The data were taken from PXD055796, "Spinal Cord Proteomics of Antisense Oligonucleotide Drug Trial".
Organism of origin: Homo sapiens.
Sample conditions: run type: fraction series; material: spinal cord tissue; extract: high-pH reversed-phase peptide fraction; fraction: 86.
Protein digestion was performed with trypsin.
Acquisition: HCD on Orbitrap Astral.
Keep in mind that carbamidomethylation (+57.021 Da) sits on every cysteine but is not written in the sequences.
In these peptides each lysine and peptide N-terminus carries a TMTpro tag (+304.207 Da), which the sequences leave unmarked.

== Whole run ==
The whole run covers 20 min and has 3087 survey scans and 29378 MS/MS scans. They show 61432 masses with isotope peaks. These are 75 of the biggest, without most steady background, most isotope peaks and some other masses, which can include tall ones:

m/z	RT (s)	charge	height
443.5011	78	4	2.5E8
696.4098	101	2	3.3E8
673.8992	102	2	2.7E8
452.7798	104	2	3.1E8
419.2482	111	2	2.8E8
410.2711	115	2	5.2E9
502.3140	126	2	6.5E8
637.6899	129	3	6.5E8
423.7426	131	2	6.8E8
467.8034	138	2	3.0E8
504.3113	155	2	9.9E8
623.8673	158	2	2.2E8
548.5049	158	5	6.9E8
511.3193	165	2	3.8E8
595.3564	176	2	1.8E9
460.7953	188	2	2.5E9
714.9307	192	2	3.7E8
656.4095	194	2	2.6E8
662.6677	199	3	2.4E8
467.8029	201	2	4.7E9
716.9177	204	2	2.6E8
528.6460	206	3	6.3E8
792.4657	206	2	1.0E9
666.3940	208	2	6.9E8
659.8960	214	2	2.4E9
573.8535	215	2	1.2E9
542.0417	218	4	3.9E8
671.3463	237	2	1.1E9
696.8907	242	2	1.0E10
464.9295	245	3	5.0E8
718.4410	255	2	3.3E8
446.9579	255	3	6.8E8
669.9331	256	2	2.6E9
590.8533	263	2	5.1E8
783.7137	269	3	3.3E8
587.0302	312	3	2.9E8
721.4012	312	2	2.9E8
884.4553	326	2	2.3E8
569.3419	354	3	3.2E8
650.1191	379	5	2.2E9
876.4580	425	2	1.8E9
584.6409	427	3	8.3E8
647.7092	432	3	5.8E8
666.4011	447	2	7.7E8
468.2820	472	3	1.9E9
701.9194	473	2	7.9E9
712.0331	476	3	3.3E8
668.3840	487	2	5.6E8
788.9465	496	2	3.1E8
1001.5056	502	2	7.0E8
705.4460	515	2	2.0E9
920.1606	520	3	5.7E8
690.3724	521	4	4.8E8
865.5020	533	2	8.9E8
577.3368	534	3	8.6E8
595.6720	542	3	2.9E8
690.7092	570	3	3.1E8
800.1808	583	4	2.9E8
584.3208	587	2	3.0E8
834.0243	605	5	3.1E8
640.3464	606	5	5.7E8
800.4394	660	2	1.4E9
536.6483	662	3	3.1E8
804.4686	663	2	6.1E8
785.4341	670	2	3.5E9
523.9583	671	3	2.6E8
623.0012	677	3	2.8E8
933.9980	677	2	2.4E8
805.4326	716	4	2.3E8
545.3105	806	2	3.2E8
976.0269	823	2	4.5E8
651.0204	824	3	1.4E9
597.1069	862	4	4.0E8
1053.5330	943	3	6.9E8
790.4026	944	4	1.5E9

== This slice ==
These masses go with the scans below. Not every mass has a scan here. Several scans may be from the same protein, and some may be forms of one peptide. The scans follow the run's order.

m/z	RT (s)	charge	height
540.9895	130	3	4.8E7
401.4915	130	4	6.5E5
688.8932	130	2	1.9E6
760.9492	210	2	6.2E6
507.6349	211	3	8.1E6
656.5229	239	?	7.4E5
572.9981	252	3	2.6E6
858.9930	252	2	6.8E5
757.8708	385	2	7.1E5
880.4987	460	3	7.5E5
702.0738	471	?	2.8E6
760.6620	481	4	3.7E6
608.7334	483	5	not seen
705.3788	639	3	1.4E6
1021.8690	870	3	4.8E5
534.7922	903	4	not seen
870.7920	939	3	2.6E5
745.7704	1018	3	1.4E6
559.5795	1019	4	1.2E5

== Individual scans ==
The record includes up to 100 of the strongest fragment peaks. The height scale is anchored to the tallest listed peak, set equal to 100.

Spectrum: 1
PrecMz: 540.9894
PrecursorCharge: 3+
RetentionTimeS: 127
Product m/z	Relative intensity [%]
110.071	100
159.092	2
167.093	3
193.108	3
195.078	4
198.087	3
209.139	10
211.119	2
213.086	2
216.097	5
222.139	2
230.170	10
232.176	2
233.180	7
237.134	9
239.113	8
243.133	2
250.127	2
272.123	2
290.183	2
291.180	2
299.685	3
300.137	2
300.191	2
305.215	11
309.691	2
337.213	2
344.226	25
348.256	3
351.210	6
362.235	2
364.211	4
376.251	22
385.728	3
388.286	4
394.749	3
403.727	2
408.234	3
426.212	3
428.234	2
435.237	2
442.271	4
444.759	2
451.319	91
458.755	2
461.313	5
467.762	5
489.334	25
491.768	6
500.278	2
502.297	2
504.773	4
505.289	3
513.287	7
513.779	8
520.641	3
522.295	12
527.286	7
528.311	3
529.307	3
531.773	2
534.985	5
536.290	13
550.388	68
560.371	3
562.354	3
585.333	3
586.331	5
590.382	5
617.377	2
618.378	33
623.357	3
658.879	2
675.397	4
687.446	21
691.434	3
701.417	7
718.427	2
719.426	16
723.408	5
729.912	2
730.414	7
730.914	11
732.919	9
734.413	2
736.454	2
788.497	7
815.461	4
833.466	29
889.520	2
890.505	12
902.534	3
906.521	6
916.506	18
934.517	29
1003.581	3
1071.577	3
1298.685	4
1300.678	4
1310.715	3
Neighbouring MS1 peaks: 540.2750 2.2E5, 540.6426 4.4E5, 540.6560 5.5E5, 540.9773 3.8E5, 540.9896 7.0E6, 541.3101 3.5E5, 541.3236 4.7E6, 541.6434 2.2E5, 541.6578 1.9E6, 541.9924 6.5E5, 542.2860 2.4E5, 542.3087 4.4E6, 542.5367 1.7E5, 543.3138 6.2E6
Peptide: ALETNTHVK 99%
From: Tropomodulin-2 (TMOD2, Q9NZR1) (or a close relative)
Peak assignments:
mz,ion
110.07,imm H
198.09,int. TN-H2O
209.14,int. HV-CO
211.12,int. TH-CO
216.10,int. TN
237.13,int. HV
239.11,int. TH
243.13,int. LE
305.22,tag ion
344.23,y3++
348.26,a1
376.25,b1
394.75,y4++
451.32,y1
489.33,b2
502.30,y6++
527.29,b7-H2O++
534.99,precursor-H2O+++
536.29,b7++
550.39,y2
590.38,a3
618.38,b3
623.36,y8++
687.45,y3
691.43,a4
701.42,b4-H2O
719.43,b4
788.50,y4
815.46,b5-H2O
833.47,b5
902.53,y5
906.52,a6
916.51,b6-H2O
934.52,b6
1003.58,y6
1071.58,b7

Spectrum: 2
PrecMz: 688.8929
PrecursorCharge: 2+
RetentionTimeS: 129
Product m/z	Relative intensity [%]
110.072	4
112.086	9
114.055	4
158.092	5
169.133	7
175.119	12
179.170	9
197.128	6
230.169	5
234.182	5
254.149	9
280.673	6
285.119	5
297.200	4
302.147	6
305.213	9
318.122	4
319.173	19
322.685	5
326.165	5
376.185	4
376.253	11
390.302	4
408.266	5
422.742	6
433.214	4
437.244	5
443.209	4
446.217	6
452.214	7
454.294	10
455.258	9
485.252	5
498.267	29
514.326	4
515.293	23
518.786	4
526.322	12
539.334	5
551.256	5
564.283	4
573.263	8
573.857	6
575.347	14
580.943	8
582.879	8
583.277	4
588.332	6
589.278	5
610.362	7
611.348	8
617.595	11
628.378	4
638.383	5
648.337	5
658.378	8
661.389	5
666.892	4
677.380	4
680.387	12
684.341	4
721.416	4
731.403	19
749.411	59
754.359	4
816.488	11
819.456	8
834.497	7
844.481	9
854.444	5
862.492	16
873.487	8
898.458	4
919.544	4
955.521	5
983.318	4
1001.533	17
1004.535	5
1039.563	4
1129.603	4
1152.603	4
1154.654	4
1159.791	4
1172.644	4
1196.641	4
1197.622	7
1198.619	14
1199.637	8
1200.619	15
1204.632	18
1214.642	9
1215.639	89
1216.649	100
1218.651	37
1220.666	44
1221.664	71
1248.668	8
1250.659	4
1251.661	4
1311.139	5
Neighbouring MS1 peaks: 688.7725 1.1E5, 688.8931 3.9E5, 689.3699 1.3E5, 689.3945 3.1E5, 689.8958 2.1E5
Peptide: AQASSIPVGSR 99%
From: Tubulin-folding cofactor B (TBCB, Q99426)
Peak assignments:
mz,ion
112.09,imm R-NH3
158.09,y1-NH3
175.12,y1
254.15,int. PVG
302.15,y3-NH3
305.21,tag ion
319.17,y3
376.25,b1
437.24,y9++
498.27,y5-NH3
515.29,y5
575.35,b3
610.36,y6-H2O
611.35,y6-NH3
628.38,y6
680.39,precursor-NH3++
721.42,a5
731.40,b5-H2O
749.41,b5
834.50,a6
844.48,b6-H2O
862.49,b6
873.49,y9
1001.53,y10

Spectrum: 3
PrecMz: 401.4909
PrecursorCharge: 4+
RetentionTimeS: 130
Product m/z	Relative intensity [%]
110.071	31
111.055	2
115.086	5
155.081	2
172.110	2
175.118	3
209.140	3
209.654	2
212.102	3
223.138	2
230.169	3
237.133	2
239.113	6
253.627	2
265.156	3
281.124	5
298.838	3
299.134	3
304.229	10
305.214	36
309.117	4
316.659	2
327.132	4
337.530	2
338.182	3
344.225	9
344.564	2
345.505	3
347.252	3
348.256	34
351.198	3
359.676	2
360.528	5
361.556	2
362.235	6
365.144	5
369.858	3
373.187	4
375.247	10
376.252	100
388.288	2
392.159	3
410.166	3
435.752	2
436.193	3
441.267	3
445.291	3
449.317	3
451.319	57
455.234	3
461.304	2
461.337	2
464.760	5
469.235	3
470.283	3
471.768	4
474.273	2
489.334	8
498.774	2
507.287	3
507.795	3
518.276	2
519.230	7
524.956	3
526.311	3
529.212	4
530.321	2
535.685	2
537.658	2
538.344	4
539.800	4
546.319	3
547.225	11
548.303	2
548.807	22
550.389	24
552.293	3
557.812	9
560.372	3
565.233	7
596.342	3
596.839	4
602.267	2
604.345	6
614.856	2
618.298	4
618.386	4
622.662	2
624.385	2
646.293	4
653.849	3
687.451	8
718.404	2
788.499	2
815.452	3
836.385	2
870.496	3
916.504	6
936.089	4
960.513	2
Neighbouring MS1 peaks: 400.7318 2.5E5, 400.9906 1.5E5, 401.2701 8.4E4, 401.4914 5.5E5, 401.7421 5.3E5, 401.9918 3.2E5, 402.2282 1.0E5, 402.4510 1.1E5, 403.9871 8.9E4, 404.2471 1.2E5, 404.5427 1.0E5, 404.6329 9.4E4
Compared with scan 1, the neutral mass is about 18.01 Da lighter. The peaks in common include scan 1's b1, b2, b3, y1, y2, y3, y3++ and y4. Moved by the same mass: scan 1's b5 to 815.45, b6 to 916.50.
Peptide: ALET[Dehydrated]NTHVK 65%; ALETNT[Dehydrated]HVK 15%; ALE[Dehydrated]TNTHVK 10%
From: Tropomodulin-2 (TMOD2, Q9NZR1) (or a close relative)
Peak assignments for the leading candidate:
mz,ion
110.07,imm H
209.14,int. HV-CO
237.13,int. HV
239.11,int. TH
281.12,int. T[Dehydrated]NT-H2O
299.13,int. T[Dehydrated]NT
305.21,tag ion
309.12,int. ET[Dehydrated]N-H2O
327.13,int. ET[Dehydrated]N
338.18,int. THV
344.23,y3++
348.26,a1
376.25,b1
436.19,int. T[Dehydrated]NTH
451.32,y1
461.34,a2
489.33,b2
518.28,b7-H2O++
548.81,y7-H2O++
550.39,y2
557.81,y7++
618.39,b3
687.45,y3
788.50,y4
815.45,b5
916.50,b6

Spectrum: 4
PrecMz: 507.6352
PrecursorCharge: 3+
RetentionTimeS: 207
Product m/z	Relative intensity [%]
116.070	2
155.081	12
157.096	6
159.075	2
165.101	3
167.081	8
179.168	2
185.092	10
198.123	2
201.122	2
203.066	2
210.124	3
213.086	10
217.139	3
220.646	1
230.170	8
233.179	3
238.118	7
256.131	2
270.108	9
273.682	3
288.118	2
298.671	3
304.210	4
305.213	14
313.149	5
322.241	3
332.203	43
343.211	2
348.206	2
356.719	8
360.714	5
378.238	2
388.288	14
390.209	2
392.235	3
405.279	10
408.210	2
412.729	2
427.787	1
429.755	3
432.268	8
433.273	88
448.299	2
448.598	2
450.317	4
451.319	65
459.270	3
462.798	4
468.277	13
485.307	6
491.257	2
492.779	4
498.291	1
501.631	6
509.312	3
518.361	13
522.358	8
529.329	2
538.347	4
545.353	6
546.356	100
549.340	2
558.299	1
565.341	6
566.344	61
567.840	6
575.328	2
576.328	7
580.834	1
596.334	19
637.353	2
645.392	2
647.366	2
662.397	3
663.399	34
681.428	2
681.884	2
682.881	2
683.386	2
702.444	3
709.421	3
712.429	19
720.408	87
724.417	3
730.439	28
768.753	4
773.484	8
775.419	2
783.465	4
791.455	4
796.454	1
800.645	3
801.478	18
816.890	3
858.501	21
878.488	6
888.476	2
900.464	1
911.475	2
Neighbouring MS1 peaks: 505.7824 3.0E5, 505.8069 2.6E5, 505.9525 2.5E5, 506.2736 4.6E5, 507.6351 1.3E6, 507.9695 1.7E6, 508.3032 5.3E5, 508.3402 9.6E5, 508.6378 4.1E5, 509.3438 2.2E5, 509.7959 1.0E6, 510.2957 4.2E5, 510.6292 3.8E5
Peptide: QLPSAGPDK 99%
From: Alpha-endosulfine (ENSA, O43768)
Peak assignments:
mz,ion
155.08,int. GP
157.10,int. PS-CO
159.08,int. SA
167.08,int. PS-H2O
185.09,int. PS
213.09,int. PD
238.12,int. PSA-H2O
256.13,int. PSA
270.11,int. GPD
305.21,tag ion
313.15,int. PSAG
332.20,y3++
360.71,y4++
405.28,a1
433.27,b1
451.32,y1
501.63,precursor-H2O+++
518.36,a2
529.33,b2-NH3
546.36,b2
566.34,y2
645.39,y3-H2O
663.40,y3
702.44,a4
712.43,b4-H2O
730.44,b4
773.48,a5
783.47,b5-H2O
791.46,y5
801.48,b5
858.50,b6
878.49,y6

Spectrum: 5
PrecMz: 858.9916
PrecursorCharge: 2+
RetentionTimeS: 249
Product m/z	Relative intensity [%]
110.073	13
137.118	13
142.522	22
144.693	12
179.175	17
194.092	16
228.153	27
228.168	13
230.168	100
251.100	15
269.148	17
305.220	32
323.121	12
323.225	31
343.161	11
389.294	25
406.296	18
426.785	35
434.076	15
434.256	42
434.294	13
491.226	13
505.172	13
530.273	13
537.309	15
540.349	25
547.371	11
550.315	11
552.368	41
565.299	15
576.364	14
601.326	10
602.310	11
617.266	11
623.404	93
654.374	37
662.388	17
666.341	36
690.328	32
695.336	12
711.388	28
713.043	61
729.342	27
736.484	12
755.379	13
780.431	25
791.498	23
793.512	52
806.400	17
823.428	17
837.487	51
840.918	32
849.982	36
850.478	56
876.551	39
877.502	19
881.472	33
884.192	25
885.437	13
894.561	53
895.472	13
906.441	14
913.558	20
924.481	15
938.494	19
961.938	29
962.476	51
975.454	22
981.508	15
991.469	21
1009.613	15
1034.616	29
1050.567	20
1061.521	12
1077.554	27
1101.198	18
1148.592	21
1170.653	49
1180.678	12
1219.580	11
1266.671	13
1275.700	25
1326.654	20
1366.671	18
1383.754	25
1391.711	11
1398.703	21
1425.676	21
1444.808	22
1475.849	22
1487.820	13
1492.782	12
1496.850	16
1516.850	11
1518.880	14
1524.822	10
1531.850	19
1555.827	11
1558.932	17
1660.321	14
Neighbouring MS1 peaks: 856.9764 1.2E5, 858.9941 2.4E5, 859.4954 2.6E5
Peptide: EMTR[Deamidated]TGLATK 90%
From: Tight junction protein 2 (TJP2, Q9UDY2)
Peak assignments:
mz,ion
434.26,b1
434.29,y1-NH3
491.23,int. MTR[Deamidated]T
537.31,a2
552.37,y2
565.30,b2
623.40,y3
666.34,b3
736.48,y4
793.51,y5
806.40,b4-NH3
823.43,b4
849.98,precursor-H2O++
850.48,precursor-NH3++
876.55,y6-H2O
894.56,y6
924.48,b5
981.51,b6
1034.62,y7-NH3
1077.55,b7-NH3
1148.59,b8-NH3
1266.67,b9

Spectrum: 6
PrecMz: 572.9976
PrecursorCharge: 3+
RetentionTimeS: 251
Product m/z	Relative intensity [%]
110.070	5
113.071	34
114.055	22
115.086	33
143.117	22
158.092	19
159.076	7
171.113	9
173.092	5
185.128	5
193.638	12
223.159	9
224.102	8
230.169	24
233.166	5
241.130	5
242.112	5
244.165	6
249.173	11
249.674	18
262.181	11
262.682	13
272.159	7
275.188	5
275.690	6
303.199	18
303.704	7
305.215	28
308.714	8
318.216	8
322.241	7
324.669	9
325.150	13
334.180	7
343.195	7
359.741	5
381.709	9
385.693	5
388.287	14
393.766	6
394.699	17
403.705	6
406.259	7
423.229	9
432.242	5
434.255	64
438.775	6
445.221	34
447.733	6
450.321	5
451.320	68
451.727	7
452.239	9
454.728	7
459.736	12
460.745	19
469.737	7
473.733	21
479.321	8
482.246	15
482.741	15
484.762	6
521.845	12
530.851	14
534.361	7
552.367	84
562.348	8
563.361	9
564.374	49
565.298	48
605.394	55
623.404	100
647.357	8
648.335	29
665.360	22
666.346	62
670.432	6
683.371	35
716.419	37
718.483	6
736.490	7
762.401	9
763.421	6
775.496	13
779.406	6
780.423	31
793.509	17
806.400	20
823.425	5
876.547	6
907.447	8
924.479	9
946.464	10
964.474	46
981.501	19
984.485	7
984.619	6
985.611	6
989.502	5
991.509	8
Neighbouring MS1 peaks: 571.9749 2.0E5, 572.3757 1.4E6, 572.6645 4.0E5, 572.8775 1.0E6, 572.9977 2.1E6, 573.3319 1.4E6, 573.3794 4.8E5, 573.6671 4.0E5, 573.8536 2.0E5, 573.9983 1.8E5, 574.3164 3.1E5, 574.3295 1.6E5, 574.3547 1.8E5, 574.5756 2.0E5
The same neutral mass as scan 5, at another charge and at about the same time. Shared peaks include scan 5's b3, b4, b5, b6, y2, y3, y4 and y5.
Peptide: EMTR[Deamidated]TGLATK 90%
From: Tight junction protein 2 (TJP2, Q9UDY2)
Peak assignments:
mz,ion
143.12,int. GL-CO
159.08,int. TG
171.11,int. GL
173.09,int. AT
185.13,int. LA
272.16,int. TGL
303.20,y3-H2O++
305.22,tag ion
343.20,int. TGLA
359.74,y4-H2O++
403.71,b4-NH3++
406.26,a1
434.26,b1
438.78,y6-H2O++
451.32,y1
482.25,b6-H2O++
482.74,b6-NH3++
534.36,y2-H2O
552.37,y2
565.30,b2
605.39,y3-H2O
623.40,y3
648.34,b3-H2O
666.35,b3
718.48,y4-H2O
736.49,y4
775.50,y5-H2O
793.51,y5
806.40,b4-NH3
823.43,b4
876.55,y6-H2O
907.45,b5-NH3
924.48,b5
964.47,b6-NH3
981.50,b6

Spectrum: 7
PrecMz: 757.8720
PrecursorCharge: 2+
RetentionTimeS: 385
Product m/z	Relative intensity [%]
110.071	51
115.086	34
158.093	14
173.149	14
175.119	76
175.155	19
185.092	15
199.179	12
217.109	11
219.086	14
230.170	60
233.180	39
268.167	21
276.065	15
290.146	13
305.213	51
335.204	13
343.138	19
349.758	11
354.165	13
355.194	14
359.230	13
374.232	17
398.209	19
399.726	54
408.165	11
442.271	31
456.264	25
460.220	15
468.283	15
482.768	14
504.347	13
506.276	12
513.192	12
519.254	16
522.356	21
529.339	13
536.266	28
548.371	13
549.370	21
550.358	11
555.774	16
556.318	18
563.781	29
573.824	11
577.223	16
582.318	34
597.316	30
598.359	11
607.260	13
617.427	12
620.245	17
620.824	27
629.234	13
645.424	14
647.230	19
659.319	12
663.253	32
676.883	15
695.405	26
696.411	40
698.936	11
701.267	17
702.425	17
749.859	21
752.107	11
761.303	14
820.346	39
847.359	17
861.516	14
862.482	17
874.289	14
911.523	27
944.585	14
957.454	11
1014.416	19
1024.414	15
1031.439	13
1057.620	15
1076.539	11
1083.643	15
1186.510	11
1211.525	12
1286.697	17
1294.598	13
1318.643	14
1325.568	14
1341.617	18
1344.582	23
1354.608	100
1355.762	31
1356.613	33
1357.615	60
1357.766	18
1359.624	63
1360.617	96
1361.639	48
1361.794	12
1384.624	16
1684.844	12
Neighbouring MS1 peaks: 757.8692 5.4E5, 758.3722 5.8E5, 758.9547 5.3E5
Peptide: YNLPSWCDR 90%
From: Phosphatidylinositol 3,4,5-trisphosphate 5-phosphatase 1 (INPP5D, Q92835)
Peak assignments:
mz,ion
158.09,y1-NH3
175.12,y1
290.15,y2
305.21,tag ion
468.28,b1
582.32,b2
695.41,b3
820.35,y6

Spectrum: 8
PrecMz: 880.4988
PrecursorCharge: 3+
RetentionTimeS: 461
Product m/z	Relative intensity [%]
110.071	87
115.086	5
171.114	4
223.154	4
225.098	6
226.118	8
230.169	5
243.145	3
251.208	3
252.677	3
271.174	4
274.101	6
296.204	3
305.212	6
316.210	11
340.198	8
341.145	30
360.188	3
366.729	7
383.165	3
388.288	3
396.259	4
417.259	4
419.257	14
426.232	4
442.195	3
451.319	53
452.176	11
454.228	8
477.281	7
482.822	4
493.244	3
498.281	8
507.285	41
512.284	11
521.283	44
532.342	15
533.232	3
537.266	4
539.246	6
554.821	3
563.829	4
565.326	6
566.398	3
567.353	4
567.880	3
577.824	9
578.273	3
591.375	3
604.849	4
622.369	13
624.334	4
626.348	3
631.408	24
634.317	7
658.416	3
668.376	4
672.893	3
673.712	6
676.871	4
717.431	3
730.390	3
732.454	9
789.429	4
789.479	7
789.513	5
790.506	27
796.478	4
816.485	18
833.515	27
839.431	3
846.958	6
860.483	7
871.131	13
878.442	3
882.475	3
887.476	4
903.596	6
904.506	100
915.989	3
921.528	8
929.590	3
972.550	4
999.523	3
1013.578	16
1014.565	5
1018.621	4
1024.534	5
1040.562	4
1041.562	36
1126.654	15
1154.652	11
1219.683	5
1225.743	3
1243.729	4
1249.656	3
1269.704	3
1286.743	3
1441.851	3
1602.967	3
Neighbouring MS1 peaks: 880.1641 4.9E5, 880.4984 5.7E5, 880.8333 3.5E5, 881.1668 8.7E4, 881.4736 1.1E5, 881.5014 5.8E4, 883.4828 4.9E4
Peptide: NLVTGDHIPTPQDLPQ[Deamidated]RK via the M+1 peak 90%
From: Alpha-endosulfine (ENSA, O43768)
Peak assignments:
mz,ion
110.07,imm H
226.12,int. PQ
274.10,int. TGD
305.21,tag ion
341.15,int. PQD
417.26,y4++
419.26,b1
442.20,int. TPQD
451.32,y1
454.23,int. PQDL
512.28,b7-H2O++
521.28,b7++
532.34,b2
539.25,int. PTPQD
577.82,b8++
626.35,b9++
631.41,b3
668.38,b10-NH3++
676.87,b10++
732.45,b4
789.43,b12++
789.48,b5
816.49,y4-NH3
833.52,y4
846.96,b13++
887.48,b6-NH3
904.51,b6
929.59,y5-NH3
1024.53,b7-NH3
1041.56,b7
1126.65,a8
1154.65,b8
1269.70,y8-NH3
1286.74,y8

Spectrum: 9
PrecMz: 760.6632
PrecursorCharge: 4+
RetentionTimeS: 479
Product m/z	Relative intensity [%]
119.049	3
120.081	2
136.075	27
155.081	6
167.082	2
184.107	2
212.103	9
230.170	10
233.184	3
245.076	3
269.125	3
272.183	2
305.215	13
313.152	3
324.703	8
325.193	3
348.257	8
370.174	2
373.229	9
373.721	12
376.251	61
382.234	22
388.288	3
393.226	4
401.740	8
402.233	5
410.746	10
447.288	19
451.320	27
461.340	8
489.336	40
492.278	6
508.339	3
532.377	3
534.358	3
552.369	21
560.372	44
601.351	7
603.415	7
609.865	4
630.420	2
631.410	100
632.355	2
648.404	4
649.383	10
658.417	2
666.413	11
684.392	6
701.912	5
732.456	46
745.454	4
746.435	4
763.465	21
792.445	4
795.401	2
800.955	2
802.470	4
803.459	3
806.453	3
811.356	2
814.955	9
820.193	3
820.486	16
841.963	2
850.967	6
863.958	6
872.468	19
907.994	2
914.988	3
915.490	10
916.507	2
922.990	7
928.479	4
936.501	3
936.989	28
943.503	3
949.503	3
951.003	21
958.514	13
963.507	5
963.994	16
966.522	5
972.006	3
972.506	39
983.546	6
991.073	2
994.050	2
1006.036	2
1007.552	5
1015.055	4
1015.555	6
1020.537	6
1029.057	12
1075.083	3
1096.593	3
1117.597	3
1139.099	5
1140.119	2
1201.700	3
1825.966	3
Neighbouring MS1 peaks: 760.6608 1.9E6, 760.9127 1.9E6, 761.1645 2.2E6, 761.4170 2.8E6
Peptide: AAPR[Deamidated]TFLRPSPEDEAIYGPNTK 80%; AAPRTFLR[Deamidated]PSPEDEAIYGPNTK 5%
From: Tight junction protein 2 (TJP2, Q9UDY2)
Peak assignments for the leading candidate:
mz,ion
120.08,imm F
136.08,imm Y
155.08,int. GP
184.11,int. PN-CO
212.10,int. PN
245.08,int. ED
269.13,int. GPN
305.22,tag ion
313.15,int. PNT
324.70,y3-H2O++
325.19,y3-NH3++
348.26,a1
370.17,int. GPNT
373.23,y4-H2O++
373.72,y4-NH3++
376.25,b1
382.23,y4++
393.23,b5-NH3++
401.74,b5++
402.23,y5-NH3++
410.75,y5++
447.29,b2
451.32,y1
492.28,y6++
534.36,y2-H2O
552.37,y2
601.35,b8-NH3++
609.87,b8++
648.40,y3-H2O
649.38,y3-NH3
666.41,y3
684.39,b4-NH3
701.91,b10++
745.45,y4-H2O
746.44,y4-NH3
763.47,y4
802.47,b5
803.46,y5-NH3
806.45,b12-NH3++
814.96,b12++
820.49,y5
863.96,b13-NH3++
872.47,b13++
928.48,b14-NH3++
936.99,b14++
963.51,b15-H2O++
963.99,b15-NH3++
966.52,y6-NH3
972.51,b15++
983.55,y6
1020.54,b16-NH3++
1029.06,b16++
1139.10,b18++
1201.70,b8-NH3

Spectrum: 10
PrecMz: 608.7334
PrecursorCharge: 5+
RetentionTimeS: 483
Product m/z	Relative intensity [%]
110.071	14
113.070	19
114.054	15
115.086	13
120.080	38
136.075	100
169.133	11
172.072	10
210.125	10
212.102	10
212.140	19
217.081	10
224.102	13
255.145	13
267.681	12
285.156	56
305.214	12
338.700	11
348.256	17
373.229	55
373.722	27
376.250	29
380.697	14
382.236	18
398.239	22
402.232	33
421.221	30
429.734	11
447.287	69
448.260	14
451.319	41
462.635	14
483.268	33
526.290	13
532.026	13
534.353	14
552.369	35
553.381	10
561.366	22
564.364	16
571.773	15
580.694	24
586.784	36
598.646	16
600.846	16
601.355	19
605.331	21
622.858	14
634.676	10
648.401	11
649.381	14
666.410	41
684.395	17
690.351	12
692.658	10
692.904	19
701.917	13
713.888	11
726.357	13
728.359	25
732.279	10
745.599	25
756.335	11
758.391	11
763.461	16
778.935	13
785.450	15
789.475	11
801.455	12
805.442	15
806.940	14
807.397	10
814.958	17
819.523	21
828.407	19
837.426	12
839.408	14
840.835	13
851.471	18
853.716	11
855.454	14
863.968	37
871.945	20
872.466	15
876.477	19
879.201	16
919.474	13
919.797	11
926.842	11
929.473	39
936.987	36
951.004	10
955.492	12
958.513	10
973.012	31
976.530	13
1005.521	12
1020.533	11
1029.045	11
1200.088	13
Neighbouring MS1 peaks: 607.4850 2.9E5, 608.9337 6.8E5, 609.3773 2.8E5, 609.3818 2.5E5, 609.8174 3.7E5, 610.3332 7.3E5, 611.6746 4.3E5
Peptide: AAPR[Deamidated]TFLRPSPEDEAIYGPNTK 60%; AAPRTFLR[Deamidated]PSPEDEAIYGPNTK 10%
From: Tight junction protein 2 (TJP2, Q9UDY2), if the peptide is right
Peak assignments for the leading candidate:
mz,ion
120.08,imm F
136.08,imm Y
212.10,int. PN
255.15,int. PR[Deamidated]
267.68,y2-H2O++
305.21,tag ion
348.26,a1
373.23,y4-H2O++
373.72,y4-NH3++
376.25,b1
382.24,y4++
402.23,y5-NH3++
447.29,b2
451.32,y1
483.27,y6-H2O++
534.35,y2-H2O
552.37,y2
601.36,b8-NH3++
605.33,precursor-NH3^5
648.40,y3-H2O
649.38,y3-NH3
666.41,y3
684.40,b4-NH3
692.90,b10-H2O++
701.92,b10++
763.46,y4
785.45,b5-NH3
814.96,b12++
863.97,b13-NH3++
872.47,b13++
936.99,b14++
1020.53,b16-NH3++
1029.05,b16++

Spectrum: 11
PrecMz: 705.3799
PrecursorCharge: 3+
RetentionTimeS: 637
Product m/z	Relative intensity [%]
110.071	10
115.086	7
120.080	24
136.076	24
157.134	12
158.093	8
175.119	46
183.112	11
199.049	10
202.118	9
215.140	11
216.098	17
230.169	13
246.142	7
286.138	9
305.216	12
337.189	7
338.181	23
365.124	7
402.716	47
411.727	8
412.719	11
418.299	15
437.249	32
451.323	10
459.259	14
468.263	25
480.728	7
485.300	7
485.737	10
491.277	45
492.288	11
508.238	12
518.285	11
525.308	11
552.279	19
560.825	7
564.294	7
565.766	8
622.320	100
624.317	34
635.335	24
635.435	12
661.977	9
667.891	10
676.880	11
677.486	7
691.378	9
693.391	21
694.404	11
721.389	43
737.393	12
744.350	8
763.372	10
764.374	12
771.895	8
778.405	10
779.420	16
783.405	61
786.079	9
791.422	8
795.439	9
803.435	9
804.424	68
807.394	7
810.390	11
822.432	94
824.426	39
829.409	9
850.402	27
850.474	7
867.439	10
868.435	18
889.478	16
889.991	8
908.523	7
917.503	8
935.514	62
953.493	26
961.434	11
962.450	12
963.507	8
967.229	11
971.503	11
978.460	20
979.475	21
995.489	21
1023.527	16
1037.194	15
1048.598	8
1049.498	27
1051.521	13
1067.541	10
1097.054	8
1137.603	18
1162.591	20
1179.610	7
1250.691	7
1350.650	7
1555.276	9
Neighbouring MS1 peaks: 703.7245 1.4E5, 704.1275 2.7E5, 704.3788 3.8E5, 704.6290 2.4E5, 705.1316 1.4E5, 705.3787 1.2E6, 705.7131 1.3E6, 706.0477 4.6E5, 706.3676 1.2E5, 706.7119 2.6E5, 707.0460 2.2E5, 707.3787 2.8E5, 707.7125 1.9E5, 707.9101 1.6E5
Peptide: GEMVTILAQSR[Deamidated]ADVYR 90%
From: Tight junction protein 2 (TJP2, Q9UDY2)
Peak assignments:
mz,ion
136.08,imm Y
158.09,y1-NH3
175.12,y1
215.14,int. TI
216.10,int. QS
286.14,int. ADV
305.22,tag ion
338.18,y2
437.25,y3
491.28,b2
552.28,y4
622.32,b3
693.39,a4
721.39,b4
737.39,b11-H2O++
763.37,y6-NH3
803.44,y14-H2O++
804.42,b5-H2O
822.43,b5
850.40,y7-NH3
867.44,y7
868.44,y15-NH3++
917.50,b6-H2O
935.51,b6
978.46,y8-NH3
995.49,y8
1048.60,b7
1049.50,y9-NH3
1162.59,y10-NH3
1179.61,y10

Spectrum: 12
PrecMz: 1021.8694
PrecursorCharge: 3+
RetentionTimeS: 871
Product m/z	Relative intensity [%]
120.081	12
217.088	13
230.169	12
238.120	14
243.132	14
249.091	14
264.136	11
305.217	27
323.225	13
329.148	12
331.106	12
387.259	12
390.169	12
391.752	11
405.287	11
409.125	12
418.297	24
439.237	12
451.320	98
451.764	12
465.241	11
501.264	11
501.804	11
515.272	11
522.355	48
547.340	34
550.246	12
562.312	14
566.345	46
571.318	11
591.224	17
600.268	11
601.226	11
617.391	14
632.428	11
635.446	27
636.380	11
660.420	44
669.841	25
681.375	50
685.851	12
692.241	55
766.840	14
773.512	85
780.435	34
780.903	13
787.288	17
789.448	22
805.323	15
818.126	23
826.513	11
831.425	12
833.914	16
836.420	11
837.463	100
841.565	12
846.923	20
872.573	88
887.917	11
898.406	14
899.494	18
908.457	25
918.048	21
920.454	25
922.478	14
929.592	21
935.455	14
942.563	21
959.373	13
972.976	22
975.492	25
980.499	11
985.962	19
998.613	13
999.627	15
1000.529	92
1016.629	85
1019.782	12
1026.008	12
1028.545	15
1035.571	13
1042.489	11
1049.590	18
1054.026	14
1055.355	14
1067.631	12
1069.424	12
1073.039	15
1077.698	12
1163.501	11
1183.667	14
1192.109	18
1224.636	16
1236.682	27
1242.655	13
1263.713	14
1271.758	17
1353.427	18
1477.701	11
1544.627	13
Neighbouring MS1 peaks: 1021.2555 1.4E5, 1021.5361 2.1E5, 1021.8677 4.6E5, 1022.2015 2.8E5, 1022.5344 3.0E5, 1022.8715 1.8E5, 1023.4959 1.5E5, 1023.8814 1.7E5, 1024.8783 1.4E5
Peptide: LELLVGSPASCM[Oxidation]ELELYGVDDK via the M+1 peak 99%
From: Tubulin-folding cofactor B (TBCB, Q99426)
Peak assignments:
mz,ion
243.13,int. EL
305.22,tag ion
390.17,int. M[Oxidation]EL
418.30,b1
451.32,y1
547.34,b2
566.35,y2
632.43,a3
660.42,b3
681.38,y3
692.24,int. PASCM[Oxidation]E
773.51,b4
780.44,y4
837.46,y5
872.57,b5
887.92,y12-NH3++
929.59,b6
998.61,b7-H2O
1000.53,y6
1016.63,b7
1224.64,y8-H2O
1242.66,y8
1271.76,b10

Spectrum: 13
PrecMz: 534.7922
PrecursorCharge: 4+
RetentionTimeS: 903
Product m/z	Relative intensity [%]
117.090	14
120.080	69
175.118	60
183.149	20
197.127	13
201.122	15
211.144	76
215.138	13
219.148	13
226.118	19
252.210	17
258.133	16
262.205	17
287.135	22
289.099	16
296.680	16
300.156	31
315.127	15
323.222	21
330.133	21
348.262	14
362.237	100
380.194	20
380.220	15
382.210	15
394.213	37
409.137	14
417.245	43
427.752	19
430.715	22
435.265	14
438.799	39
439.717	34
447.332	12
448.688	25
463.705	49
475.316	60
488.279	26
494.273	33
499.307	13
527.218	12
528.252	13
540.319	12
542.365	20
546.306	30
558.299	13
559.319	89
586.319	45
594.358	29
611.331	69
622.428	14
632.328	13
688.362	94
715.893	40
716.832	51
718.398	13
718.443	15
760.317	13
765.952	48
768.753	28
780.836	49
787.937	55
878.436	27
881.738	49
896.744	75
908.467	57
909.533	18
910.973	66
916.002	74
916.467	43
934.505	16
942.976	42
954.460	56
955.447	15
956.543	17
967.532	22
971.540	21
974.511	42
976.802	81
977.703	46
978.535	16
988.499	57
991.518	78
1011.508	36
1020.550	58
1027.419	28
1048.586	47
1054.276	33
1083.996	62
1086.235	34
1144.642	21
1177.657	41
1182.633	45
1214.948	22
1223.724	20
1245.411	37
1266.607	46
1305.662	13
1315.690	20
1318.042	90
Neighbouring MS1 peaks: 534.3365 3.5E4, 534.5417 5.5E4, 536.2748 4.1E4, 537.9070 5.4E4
Peptide: GIDQCIPLFVEAALER via the M+1 peak 99%
From: Importin-7 (IPO7, O95373)
Peak assignments:
mz,ion
120.08,imm F
175.12,y1
287.14,y2-NH3
300.16,int. VEA
362.24,b1
394.21,y7++
417.25,y3
447.33,a2
475.32,b2
488.28,y4
559.32,y5
586.32,int. PLFVE
688.36,y6
718.40,b4
878.44,b5
934.51,y8
974.51,b6-NH3
991.52,b6
1144.64,y10

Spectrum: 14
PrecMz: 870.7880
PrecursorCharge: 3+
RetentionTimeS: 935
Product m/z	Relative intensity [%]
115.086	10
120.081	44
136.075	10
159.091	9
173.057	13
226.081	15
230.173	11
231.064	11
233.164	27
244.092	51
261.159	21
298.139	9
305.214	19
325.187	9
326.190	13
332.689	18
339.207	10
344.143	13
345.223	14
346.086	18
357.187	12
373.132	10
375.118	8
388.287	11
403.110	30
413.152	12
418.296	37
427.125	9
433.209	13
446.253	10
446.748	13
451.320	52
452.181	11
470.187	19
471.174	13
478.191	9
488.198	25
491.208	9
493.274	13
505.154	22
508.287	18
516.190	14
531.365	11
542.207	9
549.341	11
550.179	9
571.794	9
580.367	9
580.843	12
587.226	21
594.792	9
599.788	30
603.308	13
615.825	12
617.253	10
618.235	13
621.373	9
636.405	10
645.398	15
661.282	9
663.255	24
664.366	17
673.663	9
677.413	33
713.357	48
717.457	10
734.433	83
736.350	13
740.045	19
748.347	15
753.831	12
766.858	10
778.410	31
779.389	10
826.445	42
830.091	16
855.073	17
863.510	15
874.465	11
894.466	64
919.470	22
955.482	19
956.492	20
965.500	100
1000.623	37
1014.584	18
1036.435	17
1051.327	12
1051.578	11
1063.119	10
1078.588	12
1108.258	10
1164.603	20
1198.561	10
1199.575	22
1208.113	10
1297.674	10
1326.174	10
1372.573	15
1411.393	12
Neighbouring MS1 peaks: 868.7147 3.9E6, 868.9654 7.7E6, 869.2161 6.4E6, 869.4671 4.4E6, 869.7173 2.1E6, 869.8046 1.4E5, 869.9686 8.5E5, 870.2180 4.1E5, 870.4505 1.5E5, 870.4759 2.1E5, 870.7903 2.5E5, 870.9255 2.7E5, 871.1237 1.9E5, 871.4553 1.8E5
Peptide: LMDNIDQAQLDWELIYIGR 99%
From: Procollagen galactosyltransferase 2 (COLGALT2, Q8IYK4)
Peak assignments:
mz,ion
136.08,imm Y
159.09,imm W
305.21,tag ion
345.22,y3
418.30,b1
508.29,y4
549.34,b2
621.37,y5
664.37,b3
778.41,b4
863.51,y7
874.47,b5-NH3
965.50,y16-NH3++
1164.60,y9

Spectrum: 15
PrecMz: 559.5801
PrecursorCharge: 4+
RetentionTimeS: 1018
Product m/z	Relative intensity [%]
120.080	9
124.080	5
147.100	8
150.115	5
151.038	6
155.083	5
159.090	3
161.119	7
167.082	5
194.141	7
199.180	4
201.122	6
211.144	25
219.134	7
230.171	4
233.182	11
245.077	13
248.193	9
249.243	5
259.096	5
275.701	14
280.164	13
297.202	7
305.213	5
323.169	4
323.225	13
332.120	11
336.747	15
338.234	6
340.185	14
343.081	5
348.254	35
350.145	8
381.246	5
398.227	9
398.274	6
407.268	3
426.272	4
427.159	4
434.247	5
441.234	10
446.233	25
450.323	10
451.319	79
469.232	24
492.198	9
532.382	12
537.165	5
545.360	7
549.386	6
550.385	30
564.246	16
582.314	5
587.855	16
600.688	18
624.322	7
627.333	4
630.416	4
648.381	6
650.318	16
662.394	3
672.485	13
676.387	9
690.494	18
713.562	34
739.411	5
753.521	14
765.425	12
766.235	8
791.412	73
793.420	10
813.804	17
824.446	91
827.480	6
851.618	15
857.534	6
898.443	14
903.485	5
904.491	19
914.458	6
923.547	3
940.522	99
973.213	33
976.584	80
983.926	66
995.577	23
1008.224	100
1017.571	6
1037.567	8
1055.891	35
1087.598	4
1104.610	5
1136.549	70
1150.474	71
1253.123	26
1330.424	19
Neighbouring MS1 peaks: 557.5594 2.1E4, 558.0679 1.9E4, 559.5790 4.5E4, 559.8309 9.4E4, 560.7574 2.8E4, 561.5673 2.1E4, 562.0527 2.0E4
Peptide: ELEDLLSPLEELVK 90%
From: Nuclear pore glycoprotein p62 (NUP62, P37198)
Peak assignments:
mz,ion
275.70,y2++
305.21,tag ion
451.32,y1
550.39,y2
648.38,a3
676.39,b3
791.41,b4
904.49,b5
1017.57,b6
1104.61,b7

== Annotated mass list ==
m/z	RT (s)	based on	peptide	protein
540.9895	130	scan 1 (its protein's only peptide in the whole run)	ALETNTHVK	TMOD2 (or a close relative) (rests on one peptide)
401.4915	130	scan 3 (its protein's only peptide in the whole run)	ALET[Dehydrated]NTHVK (site uncertain)	TMOD2 (or a close relative) (rests on one peptide)
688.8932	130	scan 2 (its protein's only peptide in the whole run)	AQASSIPVGSR	TBCB (rests on one peptide)
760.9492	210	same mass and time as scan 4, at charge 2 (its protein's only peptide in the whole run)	QLPSAGPDK	ENSA (rests on one peptide)
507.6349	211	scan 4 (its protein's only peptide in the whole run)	QLPSAGPDK	ENSA (rests on one peptide)
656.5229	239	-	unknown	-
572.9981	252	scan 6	EMTR[Deamidated]TGLATK	TJP2
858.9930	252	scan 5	EMTR[Deamidated]TGLATK	TJP2
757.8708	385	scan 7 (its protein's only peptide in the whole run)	YNLPSWCDR	INPP5D (rests on one peptide)
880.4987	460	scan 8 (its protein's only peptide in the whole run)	NLVTGDHIPTPQDLPQ[Deamidated]RK via the M+1 peak	ENSA (rests on one peptide)
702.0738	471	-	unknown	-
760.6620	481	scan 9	AAPR[Deamidated]TFLRPSPEDEAIYGPNTK (site uncertain)	TJP2
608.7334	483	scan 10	AAPR[Deamidated]TFLRPSPEDEAIYGPNTK (uncertain)	TJP2, if the peptide is right
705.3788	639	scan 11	GEMVTILAQSR[Deamidated]ADVYR	TJP2
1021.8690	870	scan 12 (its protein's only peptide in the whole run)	LELLVGSPASCM[Oxidation]ELELYGVDDK via the M+1 peak	TBCB (rests on one peptide)
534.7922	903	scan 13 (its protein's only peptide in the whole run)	GIDQCIPLFVEAALER via the M+1 peak	IPO7 (rests on one peptide)
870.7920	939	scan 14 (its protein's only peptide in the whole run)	LMDNIDQAQLDWELIYIGR	COLGALT2 (rests on one peptide)
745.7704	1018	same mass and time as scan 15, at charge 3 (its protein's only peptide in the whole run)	ELEDLLSPLEELVK	NUP62 (rests on one peptide)
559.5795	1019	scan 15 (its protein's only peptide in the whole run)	ELEDLLSPLEELVK	NUP62 (rests on one peptide)

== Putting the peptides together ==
- Scans 2 and 12: 2 peptides of Tubulin-folding cofactor B (TBCB, Q99426). These scans cover residues 41-62 and 154-164 of its 244 residues.
- Scans 4 and 8: 2 peptides of Alpha-endosulfine (ENSA, O43768). These scans cover residues 81-107 of its 121 residues.
- Scans 5, 6, 9 and 11: 3 peptides of Tight junction protein 2 (TJP2, Q9UDY2). These scans cover residues 331-340, 490-511 and 581-596 of its 1190 residues. Scan 10 may belong here too.